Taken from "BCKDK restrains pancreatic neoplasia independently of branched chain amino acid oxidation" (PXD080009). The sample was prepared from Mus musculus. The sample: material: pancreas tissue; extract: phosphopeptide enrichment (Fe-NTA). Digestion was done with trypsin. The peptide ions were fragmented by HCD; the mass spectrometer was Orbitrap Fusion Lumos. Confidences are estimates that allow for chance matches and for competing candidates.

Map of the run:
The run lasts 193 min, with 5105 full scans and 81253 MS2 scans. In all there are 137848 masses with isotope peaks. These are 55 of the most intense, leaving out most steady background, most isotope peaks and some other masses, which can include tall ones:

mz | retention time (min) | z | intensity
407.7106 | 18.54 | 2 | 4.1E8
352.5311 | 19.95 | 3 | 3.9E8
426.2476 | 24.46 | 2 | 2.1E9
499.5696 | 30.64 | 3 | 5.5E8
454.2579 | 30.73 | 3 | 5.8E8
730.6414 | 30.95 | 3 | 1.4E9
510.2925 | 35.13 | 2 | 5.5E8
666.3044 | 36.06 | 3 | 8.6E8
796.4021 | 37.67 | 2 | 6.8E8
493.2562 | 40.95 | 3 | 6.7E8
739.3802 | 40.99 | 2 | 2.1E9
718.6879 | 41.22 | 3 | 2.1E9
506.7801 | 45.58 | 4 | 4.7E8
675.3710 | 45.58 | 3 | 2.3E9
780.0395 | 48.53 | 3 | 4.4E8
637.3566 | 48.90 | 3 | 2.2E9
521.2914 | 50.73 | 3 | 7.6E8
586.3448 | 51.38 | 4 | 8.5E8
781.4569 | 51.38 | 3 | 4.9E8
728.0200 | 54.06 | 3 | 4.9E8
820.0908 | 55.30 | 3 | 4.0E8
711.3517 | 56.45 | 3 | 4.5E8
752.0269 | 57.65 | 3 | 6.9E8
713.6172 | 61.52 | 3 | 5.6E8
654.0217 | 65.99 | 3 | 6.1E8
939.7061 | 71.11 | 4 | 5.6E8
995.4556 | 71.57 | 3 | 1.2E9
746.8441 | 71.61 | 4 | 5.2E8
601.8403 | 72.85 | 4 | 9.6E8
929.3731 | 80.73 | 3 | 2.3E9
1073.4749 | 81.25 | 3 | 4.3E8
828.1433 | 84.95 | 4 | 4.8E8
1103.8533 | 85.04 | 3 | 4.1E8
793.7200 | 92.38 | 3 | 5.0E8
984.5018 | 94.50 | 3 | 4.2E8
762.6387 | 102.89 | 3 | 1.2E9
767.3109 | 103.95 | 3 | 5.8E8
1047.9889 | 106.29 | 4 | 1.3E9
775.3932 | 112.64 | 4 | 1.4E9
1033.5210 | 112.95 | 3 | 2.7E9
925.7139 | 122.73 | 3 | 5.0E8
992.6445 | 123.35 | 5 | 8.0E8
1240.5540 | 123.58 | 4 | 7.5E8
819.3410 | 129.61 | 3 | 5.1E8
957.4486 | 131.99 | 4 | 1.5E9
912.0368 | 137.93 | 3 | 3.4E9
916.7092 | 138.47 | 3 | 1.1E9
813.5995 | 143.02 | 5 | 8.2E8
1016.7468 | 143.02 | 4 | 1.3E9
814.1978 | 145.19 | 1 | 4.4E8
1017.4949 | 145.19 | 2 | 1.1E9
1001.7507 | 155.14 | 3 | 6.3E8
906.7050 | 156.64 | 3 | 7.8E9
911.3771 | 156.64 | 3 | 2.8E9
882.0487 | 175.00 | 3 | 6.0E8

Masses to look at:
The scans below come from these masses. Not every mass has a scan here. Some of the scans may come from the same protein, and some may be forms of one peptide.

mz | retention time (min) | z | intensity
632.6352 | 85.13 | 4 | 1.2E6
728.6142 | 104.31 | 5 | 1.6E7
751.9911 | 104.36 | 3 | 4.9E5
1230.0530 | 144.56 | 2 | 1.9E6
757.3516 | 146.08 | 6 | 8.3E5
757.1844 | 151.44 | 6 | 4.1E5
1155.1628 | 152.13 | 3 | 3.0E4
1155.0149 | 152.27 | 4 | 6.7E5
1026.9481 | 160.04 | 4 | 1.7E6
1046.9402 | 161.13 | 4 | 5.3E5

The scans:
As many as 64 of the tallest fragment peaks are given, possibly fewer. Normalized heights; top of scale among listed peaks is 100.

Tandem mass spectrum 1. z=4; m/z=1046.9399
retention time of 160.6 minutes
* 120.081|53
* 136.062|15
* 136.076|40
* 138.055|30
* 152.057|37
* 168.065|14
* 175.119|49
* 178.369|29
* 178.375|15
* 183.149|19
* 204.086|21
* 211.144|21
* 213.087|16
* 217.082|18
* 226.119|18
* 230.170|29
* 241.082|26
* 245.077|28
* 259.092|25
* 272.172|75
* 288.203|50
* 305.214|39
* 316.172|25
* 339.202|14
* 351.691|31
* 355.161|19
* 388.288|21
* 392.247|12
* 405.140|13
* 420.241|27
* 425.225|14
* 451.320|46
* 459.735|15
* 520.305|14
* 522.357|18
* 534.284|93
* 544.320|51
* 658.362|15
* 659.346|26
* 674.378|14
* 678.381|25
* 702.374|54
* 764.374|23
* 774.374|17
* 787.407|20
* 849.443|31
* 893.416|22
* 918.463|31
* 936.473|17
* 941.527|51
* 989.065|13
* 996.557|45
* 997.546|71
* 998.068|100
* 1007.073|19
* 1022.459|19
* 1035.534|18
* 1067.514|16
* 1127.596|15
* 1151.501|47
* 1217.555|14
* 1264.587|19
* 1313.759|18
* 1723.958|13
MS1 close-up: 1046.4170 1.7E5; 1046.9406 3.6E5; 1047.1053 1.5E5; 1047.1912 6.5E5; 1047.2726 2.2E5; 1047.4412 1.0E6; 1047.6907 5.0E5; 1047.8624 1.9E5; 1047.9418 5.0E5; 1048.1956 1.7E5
Assigned peaks: 120.081 -> F immonium; 288.203 -> y2; 175.119 -> y1; 1151.501 -> b7; 305.214 -> intact tag; 764.374 -> b4; 893.416 -> b5; 1264.587 -> b8; 1022.459 -> b6; 774.374 -> y6; 1217.555 -> y10-H3PO4; 520.305 -> b2; 392.247 -> b1
Likeliest peptide: [TMTpro]-SQEDEEEISTS[Phospho]PGVSEFVSDAFDTC[Carbamidomethyl]S[Phospho]LNQEDLR, very low; [TMTpro]-SQEDEEEISTS[Phospho]PGVSEFVSDAFDT[Phospho]C[Carbamidomethyl]SLNQEDLR, very low; [TMTpro]-SQEDEEEISTSPGVSEFVS[Phospho]DAFDTC[Carbamidomethyl]S[Phospho]LNQEDLR, very low; [TMTpro]-SQEDEEEIS[Phospho]TSPGVSEFVSDAFDTC[Carbamidomethyl]S[Phospho]LNQEDLR, very low
Protein: Synapse-associated protein 1 (Syap1, Q9D5V6), if the peptide is right

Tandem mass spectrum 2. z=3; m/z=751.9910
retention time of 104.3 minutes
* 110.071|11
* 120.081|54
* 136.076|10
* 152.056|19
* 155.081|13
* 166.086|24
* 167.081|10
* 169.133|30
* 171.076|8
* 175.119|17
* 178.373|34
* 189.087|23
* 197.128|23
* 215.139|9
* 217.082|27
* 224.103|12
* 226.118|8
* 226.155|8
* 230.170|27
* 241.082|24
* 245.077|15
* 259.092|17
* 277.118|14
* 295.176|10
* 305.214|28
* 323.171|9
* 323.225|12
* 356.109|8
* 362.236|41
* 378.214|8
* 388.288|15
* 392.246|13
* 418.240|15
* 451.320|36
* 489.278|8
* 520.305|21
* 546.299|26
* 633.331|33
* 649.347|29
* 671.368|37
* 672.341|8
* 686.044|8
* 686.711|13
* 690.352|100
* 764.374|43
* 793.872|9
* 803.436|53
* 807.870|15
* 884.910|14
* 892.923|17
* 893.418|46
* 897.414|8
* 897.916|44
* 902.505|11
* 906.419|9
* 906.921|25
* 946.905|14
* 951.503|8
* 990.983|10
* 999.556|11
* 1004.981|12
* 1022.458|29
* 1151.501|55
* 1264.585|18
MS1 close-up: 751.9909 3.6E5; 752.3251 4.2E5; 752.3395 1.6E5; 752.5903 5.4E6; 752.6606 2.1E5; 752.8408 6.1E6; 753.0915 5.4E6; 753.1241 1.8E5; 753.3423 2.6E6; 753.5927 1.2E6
Assigned peaks: 1151.501 -> b7; 120.081 -> F immonium; 893.418 -> b5; 764.374 -> b4; 649.347 -> b3; 1022.458 -> b6; 305.214 -> intact tag; 166.086 -> y1; 520.305 -> b2; 1264.585 -> b8; 277.118 -> y2-H2O; 392.246 -> b1
Likeliest peptide: [TMTpro]-SQEDEEEISTS[Phospho]PGVSEF, moderate; [TMTpro]-SQEDEEEISTSPGVS[Phospho]EF, very low; [TMTpro]-SQEDEEEIS[Phospho]TSPGVSEF, very low; [TMTpro]-SQEDEEEIST[Phospho]SPGVSEF, very low
Protein: Synapse-associated protein 1 (Syap1, Q9D5V6)

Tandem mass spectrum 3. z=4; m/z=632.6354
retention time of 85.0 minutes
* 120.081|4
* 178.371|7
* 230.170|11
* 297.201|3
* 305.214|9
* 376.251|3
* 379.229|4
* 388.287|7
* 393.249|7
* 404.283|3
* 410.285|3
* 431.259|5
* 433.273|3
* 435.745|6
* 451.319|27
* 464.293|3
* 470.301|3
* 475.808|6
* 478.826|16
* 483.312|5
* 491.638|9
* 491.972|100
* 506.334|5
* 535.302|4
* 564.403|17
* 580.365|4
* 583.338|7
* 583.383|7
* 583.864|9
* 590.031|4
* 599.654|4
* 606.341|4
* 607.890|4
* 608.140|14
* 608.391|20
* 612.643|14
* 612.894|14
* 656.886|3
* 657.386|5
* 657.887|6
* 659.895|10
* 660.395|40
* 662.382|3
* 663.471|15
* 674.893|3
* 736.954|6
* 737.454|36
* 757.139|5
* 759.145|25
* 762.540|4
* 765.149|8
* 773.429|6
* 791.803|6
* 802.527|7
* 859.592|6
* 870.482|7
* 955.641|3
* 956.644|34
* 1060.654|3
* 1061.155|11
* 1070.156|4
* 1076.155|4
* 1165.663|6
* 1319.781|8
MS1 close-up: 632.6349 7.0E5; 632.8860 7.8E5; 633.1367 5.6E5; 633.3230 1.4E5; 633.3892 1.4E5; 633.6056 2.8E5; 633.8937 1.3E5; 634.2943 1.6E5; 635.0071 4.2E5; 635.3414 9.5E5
Assigned peaks: 737.454 -> b8-H3PO4++; 956.644 -> y6; 451.319 -> y1; 608.391 -> prec-H3PO4++++ isotope; 564.403 -> y2; 478.826 -> y6++; 663.471 -> y3; 608.140 -> prec-H3PO4++++; 305.214 -> intact tag; 393.249 -> int(PPVV); 859.592 -> y5; 431.259 -> b5++; 506.334 -> int(PPVVI); 535.302 -> b2; 606.341 -> b3; 762.540 -> y4; 464.293 -> b7+++
Likeliest peptide: [TMTpro]-TEAVRPK[TMTpro]T[Phospho]PPVVIK[TMTpro], very high
Protein: Synapse-associated protein 1 (Syap1, Q9D5V6)

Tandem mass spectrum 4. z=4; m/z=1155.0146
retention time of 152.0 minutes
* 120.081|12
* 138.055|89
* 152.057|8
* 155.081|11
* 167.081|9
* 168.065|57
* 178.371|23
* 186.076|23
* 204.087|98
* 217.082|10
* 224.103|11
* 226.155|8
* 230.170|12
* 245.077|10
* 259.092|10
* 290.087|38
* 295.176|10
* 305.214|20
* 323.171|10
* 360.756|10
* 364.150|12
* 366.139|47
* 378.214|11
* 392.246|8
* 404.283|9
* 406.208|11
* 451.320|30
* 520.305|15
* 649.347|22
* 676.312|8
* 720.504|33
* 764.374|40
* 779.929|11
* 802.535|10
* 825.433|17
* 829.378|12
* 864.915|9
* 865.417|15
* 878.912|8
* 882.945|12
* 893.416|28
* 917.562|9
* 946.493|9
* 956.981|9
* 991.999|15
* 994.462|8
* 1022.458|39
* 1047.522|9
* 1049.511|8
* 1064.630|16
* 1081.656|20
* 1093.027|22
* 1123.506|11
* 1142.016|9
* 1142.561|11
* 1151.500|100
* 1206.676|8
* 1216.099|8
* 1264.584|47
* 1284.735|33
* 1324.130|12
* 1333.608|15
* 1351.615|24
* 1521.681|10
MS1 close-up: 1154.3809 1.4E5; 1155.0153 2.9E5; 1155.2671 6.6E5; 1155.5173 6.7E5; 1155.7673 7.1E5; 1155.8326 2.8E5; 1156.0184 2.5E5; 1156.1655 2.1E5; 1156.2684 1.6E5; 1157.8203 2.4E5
Assigned peaks: 1151.500 -> b7; 1264.584 -> b8; 764.374 -> b4; 1022.458 -> b6; 720.504 -> y3; 451.320 -> y1; 893.416 -> b5; 1351.615 -> b9; 649.347 -> b3; 1093.027 -> y16-H3PO4++; 305.214 -> intact tag; 825.433 -> y11-H3PO4++; 1333.608 -> b9-H2O; 865.417 -> y11-H2O++; 991.999 -> y14-H3PO4++; 520.305 -> b2; 120.081 -> F immonium; 364.150 -> int(SEF); 1324.130 -> y20-H3PO4++; 882.945 -> y12-H3PO4++; 1123.506 -> a7; 155.081 -> int(PG); 1142.561 -> y17-H3PO4++; 259.092 -> int(EE); 1521.681 -> b11-H3PO4; 245.077 -> int(ED); 217.082 -> int(SE); 360.756 -> y3++; 1142.016 -> y16++; 994.462 -> a6; 1049.511 -> y15-H3PO4++; 1216.099 -> y18-H3PO4++; 392.246 -> b1; 1206.676 -> y7
Likeliest peptide: [TMTpro]-SQEDEEEISTS[Phospho]PGVSEFVSDAFDTC[Carbamidomethyl]S[Phospho]LNQEDLRK[TMTpro], low; [TMTpro]-SQEDEEEISTS[Phospho]PGVSEFVSDAFDT[Phospho]C[Carbamidomethyl]SLNQEDLRK[TMTpro], low
Protein: Synapse-associated protein 1 (Syap1, Q9D5V6)

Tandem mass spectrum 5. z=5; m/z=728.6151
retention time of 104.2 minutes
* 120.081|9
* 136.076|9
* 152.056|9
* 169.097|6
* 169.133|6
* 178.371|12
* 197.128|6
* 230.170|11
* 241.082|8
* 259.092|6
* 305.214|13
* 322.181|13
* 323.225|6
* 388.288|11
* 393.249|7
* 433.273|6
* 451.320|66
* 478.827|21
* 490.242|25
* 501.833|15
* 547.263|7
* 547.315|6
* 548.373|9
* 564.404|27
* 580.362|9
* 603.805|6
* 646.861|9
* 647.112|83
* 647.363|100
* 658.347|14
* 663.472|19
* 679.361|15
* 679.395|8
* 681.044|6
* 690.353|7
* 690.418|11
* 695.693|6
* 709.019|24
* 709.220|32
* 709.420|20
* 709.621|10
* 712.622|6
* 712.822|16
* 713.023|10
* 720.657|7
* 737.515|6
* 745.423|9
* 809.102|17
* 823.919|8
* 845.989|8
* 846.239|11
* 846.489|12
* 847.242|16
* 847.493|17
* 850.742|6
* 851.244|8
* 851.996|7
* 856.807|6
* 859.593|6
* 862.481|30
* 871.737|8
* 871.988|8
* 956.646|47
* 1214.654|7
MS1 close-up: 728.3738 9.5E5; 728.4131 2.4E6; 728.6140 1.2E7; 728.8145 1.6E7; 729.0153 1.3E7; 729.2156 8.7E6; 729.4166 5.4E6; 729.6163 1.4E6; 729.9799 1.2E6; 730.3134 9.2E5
Compared with scan 3, this peptide measures about 1111.53 Da heavier. Shared peaks include scan 3's y1, y2, y3, y5, y6 and y6++.
Assigned peaks: 451.320 -> y1; 956.646 -> y6; 709.220 -> prec-H3PO4^5 isotope; 564.404 -> y2; 490.242 -> b6++; 709.019 -> prec-H3PO4^5; 478.827 -> y6++; 709.420 -> prec-H3PO4^5 2nd isotope; 663.472 -> y3; 658.347 -> b15+++; 305.214 -> intact tag; 709.621 -> prec-H3PO4^5 3rd isotope; 823.919 -> b12++; 547.263 -> b7++; 393.249 -> int(PPVV); 859.593 -> y5; 603.805 -> b8++
Likeliest peptide: [TMTpro]-SSNRDDNLPLTEAVRPK[TMTpro]T[Phospho]PPVVIK[TMTpro], high
Protein: Synapse-associated protein 1 (Syap1, Q9D5V6)

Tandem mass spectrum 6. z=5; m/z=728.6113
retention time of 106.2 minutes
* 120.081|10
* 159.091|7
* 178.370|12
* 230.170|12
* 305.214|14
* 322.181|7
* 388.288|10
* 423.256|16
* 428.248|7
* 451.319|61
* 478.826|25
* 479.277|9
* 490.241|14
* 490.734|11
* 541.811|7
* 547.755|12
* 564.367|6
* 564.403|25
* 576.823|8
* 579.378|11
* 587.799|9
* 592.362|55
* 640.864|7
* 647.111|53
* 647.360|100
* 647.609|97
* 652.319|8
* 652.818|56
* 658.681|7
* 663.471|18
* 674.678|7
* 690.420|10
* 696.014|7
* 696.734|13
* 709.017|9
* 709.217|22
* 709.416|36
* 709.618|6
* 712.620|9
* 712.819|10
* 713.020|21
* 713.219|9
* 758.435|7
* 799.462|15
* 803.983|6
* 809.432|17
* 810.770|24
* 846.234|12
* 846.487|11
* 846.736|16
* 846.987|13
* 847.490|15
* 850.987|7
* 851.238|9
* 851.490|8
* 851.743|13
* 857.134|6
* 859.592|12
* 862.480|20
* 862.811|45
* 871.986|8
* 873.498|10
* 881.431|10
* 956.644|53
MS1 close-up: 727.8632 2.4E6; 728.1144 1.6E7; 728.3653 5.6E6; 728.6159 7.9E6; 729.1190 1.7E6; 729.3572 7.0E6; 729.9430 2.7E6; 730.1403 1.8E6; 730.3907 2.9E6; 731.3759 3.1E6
Same precursor as scan 5, but 2 min later. Recurring here: scan 5's b6++, y1, y2, y3, y5, y6 and y6++.
Assigned peaks: 451.319 -> y1; 956.644 -> y6; 709.416 -> prec-H3PO4^5 2nd isotope; 564.403 -> y2; 478.826 -> y6++; 709.217 -> prec-H3PO4^5 isotope; 663.471 -> y3; 490.241 -> b6++; 305.214 -> intact tag; 859.592 -> y5; 709.017 -> prec-H3PO4^5; 479.277 -> b2; 709.618 -> prec-H3PO4^5 3rd isotope
Likeliest peptide: [TMTpro]-SSNRDDNLPLTEAVRPK[TMTpro]T[Phospho]PPVVIK[TMTpro], moderate; [TMTpro]-SSNRDDNLPLT[Phospho]EAVRPK[TMTpro]TPPVVIK[TMTpro], very low
Protein: Synapse-associated protein 1 (Syap1, Q9D5V6)

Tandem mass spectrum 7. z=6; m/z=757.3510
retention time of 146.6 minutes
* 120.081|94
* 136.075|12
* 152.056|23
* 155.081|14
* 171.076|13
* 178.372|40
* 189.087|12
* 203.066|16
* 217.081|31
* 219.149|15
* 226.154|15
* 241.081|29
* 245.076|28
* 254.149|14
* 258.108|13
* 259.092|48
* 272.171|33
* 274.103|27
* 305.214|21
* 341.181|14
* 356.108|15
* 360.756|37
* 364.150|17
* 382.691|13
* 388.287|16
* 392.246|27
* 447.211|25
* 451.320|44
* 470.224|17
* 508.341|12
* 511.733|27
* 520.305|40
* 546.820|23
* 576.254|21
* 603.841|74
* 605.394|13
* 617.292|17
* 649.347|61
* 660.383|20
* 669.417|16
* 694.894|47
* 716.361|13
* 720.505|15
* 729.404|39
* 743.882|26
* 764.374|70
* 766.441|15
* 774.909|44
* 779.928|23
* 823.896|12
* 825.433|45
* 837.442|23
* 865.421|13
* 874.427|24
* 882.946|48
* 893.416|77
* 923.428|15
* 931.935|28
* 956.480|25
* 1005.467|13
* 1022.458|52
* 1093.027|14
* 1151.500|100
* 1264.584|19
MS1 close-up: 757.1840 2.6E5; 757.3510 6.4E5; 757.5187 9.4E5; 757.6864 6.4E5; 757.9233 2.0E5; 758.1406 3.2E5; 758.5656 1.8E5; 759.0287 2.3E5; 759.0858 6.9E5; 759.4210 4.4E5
Assigned peaks: 1151.500 -> b7; 120.081 -> F immonium; 893.416 -> b5; 603.841 -> y7++; 764.374 -> b4; 649.347 -> b3; 1022.458 -> b6; 882.946 -> y12-H3PO4++; 259.092 -> int(EE); 694.894 -> y9-H3PO4++; 825.433 -> y11-H3PO4++; 451.320 -> y1; 774.909 -> y10-H3PO4++; 520.305 -> b2; 360.756 -> y3++; 217.081 -> int(SE); 241.081 -> int(EE-H2O); 931.935 -> y12++; 245.076 -> int(ED); 392.246 -> b1; 274.103 -> int(SDA); 743.882 -> y9++; 956.480 -> y13-H3PO4++; 874.427 -> y11++; 546.820 -> y6++; 305.214 -> intact tag; 660.383 -> y8++; 1264.584 -> b8; 470.224 -> int(PGVSE); 617.292 -> int(PGVSEF); 364.150 -> int(SEF); 203.066 -> int(SD); 720.505 -> y3; 923.428 -> y12-NH3++; 1093.027 -> y16-H3PO4++; 341.181 -> int(SPGV); 254.149 -> int(PGV); 155.081 -> int(PG); 1005.467 -> y13++; 865.421 -> y11-H2O++; 258.108 -> int(QE); 171.076 -> int(ST-H2O); 189.087 -> int(ST); 823.896 -> y10++
Likeliest peptide: [TMTpro]-SQEDEEEISTSPGVSEFVSDAFDTC[Carbamidomethyl]S[Phospho]LNQEDLRK[TMTpro] with an M+2 precursor, very high
Protein: Synapse-associated protein 1 (Syap1, Q9D5V6)

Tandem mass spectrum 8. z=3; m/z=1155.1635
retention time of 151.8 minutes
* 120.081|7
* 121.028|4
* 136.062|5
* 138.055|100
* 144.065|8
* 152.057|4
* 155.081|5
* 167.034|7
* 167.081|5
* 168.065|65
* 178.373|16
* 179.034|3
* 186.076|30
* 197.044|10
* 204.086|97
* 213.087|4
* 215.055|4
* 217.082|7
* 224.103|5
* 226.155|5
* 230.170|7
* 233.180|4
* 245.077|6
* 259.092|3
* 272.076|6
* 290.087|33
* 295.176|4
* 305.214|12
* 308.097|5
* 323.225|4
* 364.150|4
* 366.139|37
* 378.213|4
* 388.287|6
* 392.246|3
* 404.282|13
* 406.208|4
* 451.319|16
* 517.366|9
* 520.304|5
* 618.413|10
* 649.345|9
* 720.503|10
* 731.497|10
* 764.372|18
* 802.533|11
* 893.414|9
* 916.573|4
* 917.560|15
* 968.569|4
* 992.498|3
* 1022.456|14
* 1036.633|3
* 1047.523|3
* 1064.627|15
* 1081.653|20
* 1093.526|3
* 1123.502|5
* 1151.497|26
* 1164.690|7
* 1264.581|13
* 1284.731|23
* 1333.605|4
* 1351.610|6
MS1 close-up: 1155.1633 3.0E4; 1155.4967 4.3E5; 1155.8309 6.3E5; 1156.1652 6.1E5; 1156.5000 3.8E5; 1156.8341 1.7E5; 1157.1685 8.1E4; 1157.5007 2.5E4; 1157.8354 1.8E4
Assigned peaks: 1151.497 -> b7; 764.372 -> b4; 1022.456 -> b6; 1264.581 -> b8; 305.214 -> intact tag; 893.414 -> b5; 649.345 -> b3; 120.081 -> F immonium; 1351.610 -> b9; 1123.502 -> a7; 520.304 -> b2; 1333.605 -> b9-H2O; 392.246 -> b1
Likeliest peptide: [TMTpro]-SQEDEEEISTS[Phospho]PGVSEFVSDAFDTC[Carbamidomethyl]SLN, very low; [TMTpro]-SQEDEEEISTSPGVSEFVSDAFDTC[Carbamidomethyl]S[Phospho]LN, very low; [TMTpro]-SQEDEEEISTSPGVSEFVSDAFDT[Phospho]C[Carbamidomethyl]SLN, very low; [TMTpro]-SQEDEEEISTSPGVSEFVS[Phospho]DAFDTC[Carbamidomethyl]SLN, very low
Protein: Synapse-associated protein 1 (Syap1, Q9D5V6), if the peptide is right

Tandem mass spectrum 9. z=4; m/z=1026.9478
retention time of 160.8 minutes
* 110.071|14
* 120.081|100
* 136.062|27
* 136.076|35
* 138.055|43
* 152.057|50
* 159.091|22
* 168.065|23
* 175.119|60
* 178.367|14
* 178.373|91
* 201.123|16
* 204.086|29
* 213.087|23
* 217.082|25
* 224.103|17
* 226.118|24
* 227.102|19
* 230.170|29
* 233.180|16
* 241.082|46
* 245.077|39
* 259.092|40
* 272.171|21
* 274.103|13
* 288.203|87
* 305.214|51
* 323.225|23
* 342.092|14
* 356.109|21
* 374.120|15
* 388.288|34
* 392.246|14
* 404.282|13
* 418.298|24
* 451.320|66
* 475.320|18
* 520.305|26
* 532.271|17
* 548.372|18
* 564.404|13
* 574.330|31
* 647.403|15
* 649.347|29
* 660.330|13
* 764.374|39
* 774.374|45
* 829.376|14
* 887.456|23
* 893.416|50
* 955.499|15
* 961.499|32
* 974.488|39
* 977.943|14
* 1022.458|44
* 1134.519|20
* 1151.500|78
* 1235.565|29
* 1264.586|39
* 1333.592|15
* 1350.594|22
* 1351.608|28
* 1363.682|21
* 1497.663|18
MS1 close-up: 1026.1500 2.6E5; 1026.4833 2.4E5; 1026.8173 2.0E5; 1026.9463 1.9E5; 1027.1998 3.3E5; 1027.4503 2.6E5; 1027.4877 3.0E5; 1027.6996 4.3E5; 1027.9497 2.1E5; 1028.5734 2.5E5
Assigned peaks: 120.081 -> F immonium; 288.203 -> y2; 1151.500 -> b7; 175.119 -> y1; 305.214 -> intact tag; 893.416 -> b5; 241.082 -> int(EE-H2O); 774.374 -> y6; 1022.458 -> b6; 259.092 -> int(EE); 764.374 -> b4; 974.488 -> y8; 245.077 -> int(ED); 1264.586 -> b8; 1235.565 -> y10; 649.347 -> b3; 1351.608 -> b9; 520.305 -> b2; 217.082 -> int(SE); 887.456 -> y7; 1350.594 -> y11; 356.109 -> int(EDE-H2O); 1134.519 -> y9; 1497.663 -> y12; 532.271 -> y4; 201.123 -> int(IS); 374.120 -> int(EDE); 392.246 -> b1; 274.103 -> int(SDA); 660.330 -> y5
Likeliest peptide: [TMTpro]-SQEDEEEISTS[Phospho]PGVSEFVSDAFDTC[Carbamidomethyl]SLNQEDLR, moderate; [TMTpro]-SQEDEEEISTSPGVSEFVS[Phospho]DAFDTC[Carbamidomethyl]SLNQEDLR, very low; [TMTpro]-SQEDEEEISTSPGVS[Phospho]EFVSDAFDTC[Carbamidomethyl]SLNQEDLR, very low
Protein: Synapse-associated protein 1 (Syap1, Q9D5V6)

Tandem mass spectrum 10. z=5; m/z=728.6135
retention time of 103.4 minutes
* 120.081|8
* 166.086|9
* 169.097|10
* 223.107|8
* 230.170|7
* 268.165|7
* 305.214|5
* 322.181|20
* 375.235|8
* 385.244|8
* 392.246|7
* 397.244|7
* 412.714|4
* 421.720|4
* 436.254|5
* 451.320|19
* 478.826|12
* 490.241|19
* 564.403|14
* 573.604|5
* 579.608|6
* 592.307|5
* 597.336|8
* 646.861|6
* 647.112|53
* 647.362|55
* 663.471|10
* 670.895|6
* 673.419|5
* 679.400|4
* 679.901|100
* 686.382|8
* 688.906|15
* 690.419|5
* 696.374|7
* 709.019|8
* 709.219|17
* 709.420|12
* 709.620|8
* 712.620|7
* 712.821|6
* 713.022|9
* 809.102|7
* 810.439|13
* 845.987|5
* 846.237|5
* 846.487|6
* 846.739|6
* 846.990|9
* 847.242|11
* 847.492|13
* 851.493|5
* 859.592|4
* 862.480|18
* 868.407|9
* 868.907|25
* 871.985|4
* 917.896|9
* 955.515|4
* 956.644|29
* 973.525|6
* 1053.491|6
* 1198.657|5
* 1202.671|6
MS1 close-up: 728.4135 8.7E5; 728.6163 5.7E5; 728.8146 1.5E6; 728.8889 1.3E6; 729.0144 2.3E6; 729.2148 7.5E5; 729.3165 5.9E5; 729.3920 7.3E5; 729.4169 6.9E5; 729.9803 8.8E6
The same precursor as scan 5. The peaks in common include that scan's b6++, y1, y2, y3, y5, y6 and y6++.
Assigned peaks: 956.644 -> y6; 451.320 -> y1; 490.241 -> b6++; 709.219 -> prec-H3PO4^5 isotope; 564.403 -> y2; 709.420 -> prec-H3PO4^5 2nd isotope; 478.826 -> y6++; 663.471 -> y3; 709.019 -> prec-H3PO4^5; 709.620 -> prec-H3PO4^5 3rd isotope; 392.246 -> b1; 305.214 -> intact tag; 859.592 -> y5
Likeliest peptide: [TMTpro]-SSNRDDNLPLTEAVRPK[TMTpro]T[Phospho]PPVVIK[TMTpro], moderate; [TMTpro]-SSNRDDNLPLT[Phospho]EAVRPK[TMTpro]TPPVVIK[TMTpro], very low
Protein: Synapse-associated protein 1 (Syap1, Q9D5V6)

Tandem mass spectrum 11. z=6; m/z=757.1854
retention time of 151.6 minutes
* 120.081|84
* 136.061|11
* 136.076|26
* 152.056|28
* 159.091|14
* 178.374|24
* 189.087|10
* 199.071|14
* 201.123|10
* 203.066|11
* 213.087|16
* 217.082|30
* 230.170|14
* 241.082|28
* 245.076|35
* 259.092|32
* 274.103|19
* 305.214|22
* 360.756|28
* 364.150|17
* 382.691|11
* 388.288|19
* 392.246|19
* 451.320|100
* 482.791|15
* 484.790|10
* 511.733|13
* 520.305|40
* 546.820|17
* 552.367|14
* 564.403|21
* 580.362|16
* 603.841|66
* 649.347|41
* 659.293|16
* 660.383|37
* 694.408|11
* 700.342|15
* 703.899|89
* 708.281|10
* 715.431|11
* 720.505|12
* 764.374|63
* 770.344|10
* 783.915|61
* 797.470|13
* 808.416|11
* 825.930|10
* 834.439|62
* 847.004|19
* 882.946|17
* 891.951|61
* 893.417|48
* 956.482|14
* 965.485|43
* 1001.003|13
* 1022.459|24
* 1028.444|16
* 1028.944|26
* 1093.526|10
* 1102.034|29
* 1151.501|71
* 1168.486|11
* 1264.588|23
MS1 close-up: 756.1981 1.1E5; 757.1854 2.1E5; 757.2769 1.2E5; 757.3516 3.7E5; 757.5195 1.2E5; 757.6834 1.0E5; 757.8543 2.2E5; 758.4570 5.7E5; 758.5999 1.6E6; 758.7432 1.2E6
Assigned peaks: 451.320 -> y1; 703.899 -> y9++; 120.081 -> F immonium; 1151.501 -> b7; 603.841 -> y7++; 764.374 -> b4; 834.439 -> y11++; 891.951 -> y12++; 783.915 -> y10++; 893.417 -> b5; 965.485 -> y13++; 649.347 -> b3; 520.305 -> b2; 660.383 -> y8++; 245.076 -> int(ED); 259.092 -> int(EE); 217.082 -> int(SE); 1102.034 -> y16++; 360.756 -> y3++; 241.082 -> int(EE-H2O); 1022.459 -> b6; 1264.588 -> b8; 305.214 -> intact tag; 392.246 -> b1; 274.103 -> int(SDA); 882.946 -> y12-H2O++; 546.820 -> y6++; 364.150 -> int(SEF); 482.791 -> y5++; 199.071 -> int(SE-H2O); 956.482 -> y13-H2O++; 1001.003 -> y14++; 720.505 -> y3; 203.066 -> int(SD); 189.087 -> int(ST); 201.123 -> int(IS); 1093.526 -> y16-NH3++; 825.930 -> y11-NH3++
Likeliest peptide: [TMTpro]-SQEDEEEISTS[Phospho]PGVSEFVSDAFDTC[Carbamidomethyl]SLNQEDLRK[TMTpro] with an M+1 precursor, low; [TMTpro]-SQEDEEEISTSPGVS[Phospho]EFVSDAFDTC[Carbamidomethyl]SLNQEDLRK[TMTpro] with an M+1 precursor, very low; [TMTpro]-SQEDEEEIS[Phospho]TSPGVSEFVSDAFDTC[Carbamidomethyl]SLNQEDLRK[TMTpro] with an M+1 precursor, very low; [TMTpro]-SQEDEEEIST[Phospho]SPGVSEFVSDAFDTC[Carbamidomethyl]SLNQEDLRK[TMTpro] with an M+1 precursor, very low
Protein: Synapse-associated protein 1 (Syap1, Q9D5V6)

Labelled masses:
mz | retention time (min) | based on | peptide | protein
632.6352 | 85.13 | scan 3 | [TMTpro]-TEAVRPK[TMTpro]T[Phospho]PPVVIK[TMTpro] | Syap1
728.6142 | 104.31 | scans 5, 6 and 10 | [TMTpro]-SSNRDDNLPLTEAVRPK[TMTpro]T[Phospho]PPVVIK[TMTpro] | Syap1
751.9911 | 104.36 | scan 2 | [TMTpro]-SQEDEEEISTS[Phospho]PGVSEF (site uncertain) | Syap1
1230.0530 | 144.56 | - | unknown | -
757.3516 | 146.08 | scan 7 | [TMTpro]-SQEDEEEISTSPGVSEFVSDAFDTC[Carbamidomethyl]S[Phospho]LNQEDLRK[TMTpro] with an M+2 precursor | Syap1
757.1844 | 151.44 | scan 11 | [TMTpro]-SQEDEEEISTS[Phospho]PGVSEFVSDAFDTC[Carbamidomethyl]SLNQEDLRK[TMTpro] with an M+1 precursor (site uncertain) | Syap1
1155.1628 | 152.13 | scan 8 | [TMTpro]-SQEDEEEISTS[Phospho]PGVSEFVSDAFDTC[Carbamidomethyl]SLN (only a guess) | Syap1, if the peptide is right
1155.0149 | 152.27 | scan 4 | [TMTpro]-SQEDEEEISTS[Phospho]PGVSEFVSDAFDTC[Carbamidomethyl]S[Phospho]LNQEDLRK[TMTpro] (site uncertain) | Syap1
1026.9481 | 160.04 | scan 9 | [TMTpro]-SQEDEEEISTS[Phospho]PGVSEFVSDAFDTC[Carbamidomethyl]SLNQEDLR (site uncertain) | Syap1
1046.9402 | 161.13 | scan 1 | [TMTpro]-SQEDEEEISTS[Phospho]PGVSEFVSDAFDTC[Carbamidomethyl]S[Phospho]LNQEDLR (only a guess) | Syap1, if the peptide is right

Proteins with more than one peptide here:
- Scans 2, 3, 4, 5, 6, 7, 9, 10 and 11: 5 peptides of Synapse-associated protein 1 (Syap1, Q9D5V6). These scans cover residues 245-268 and 273-306 of its 365 residues. Scans 1 and 8 may belong here too.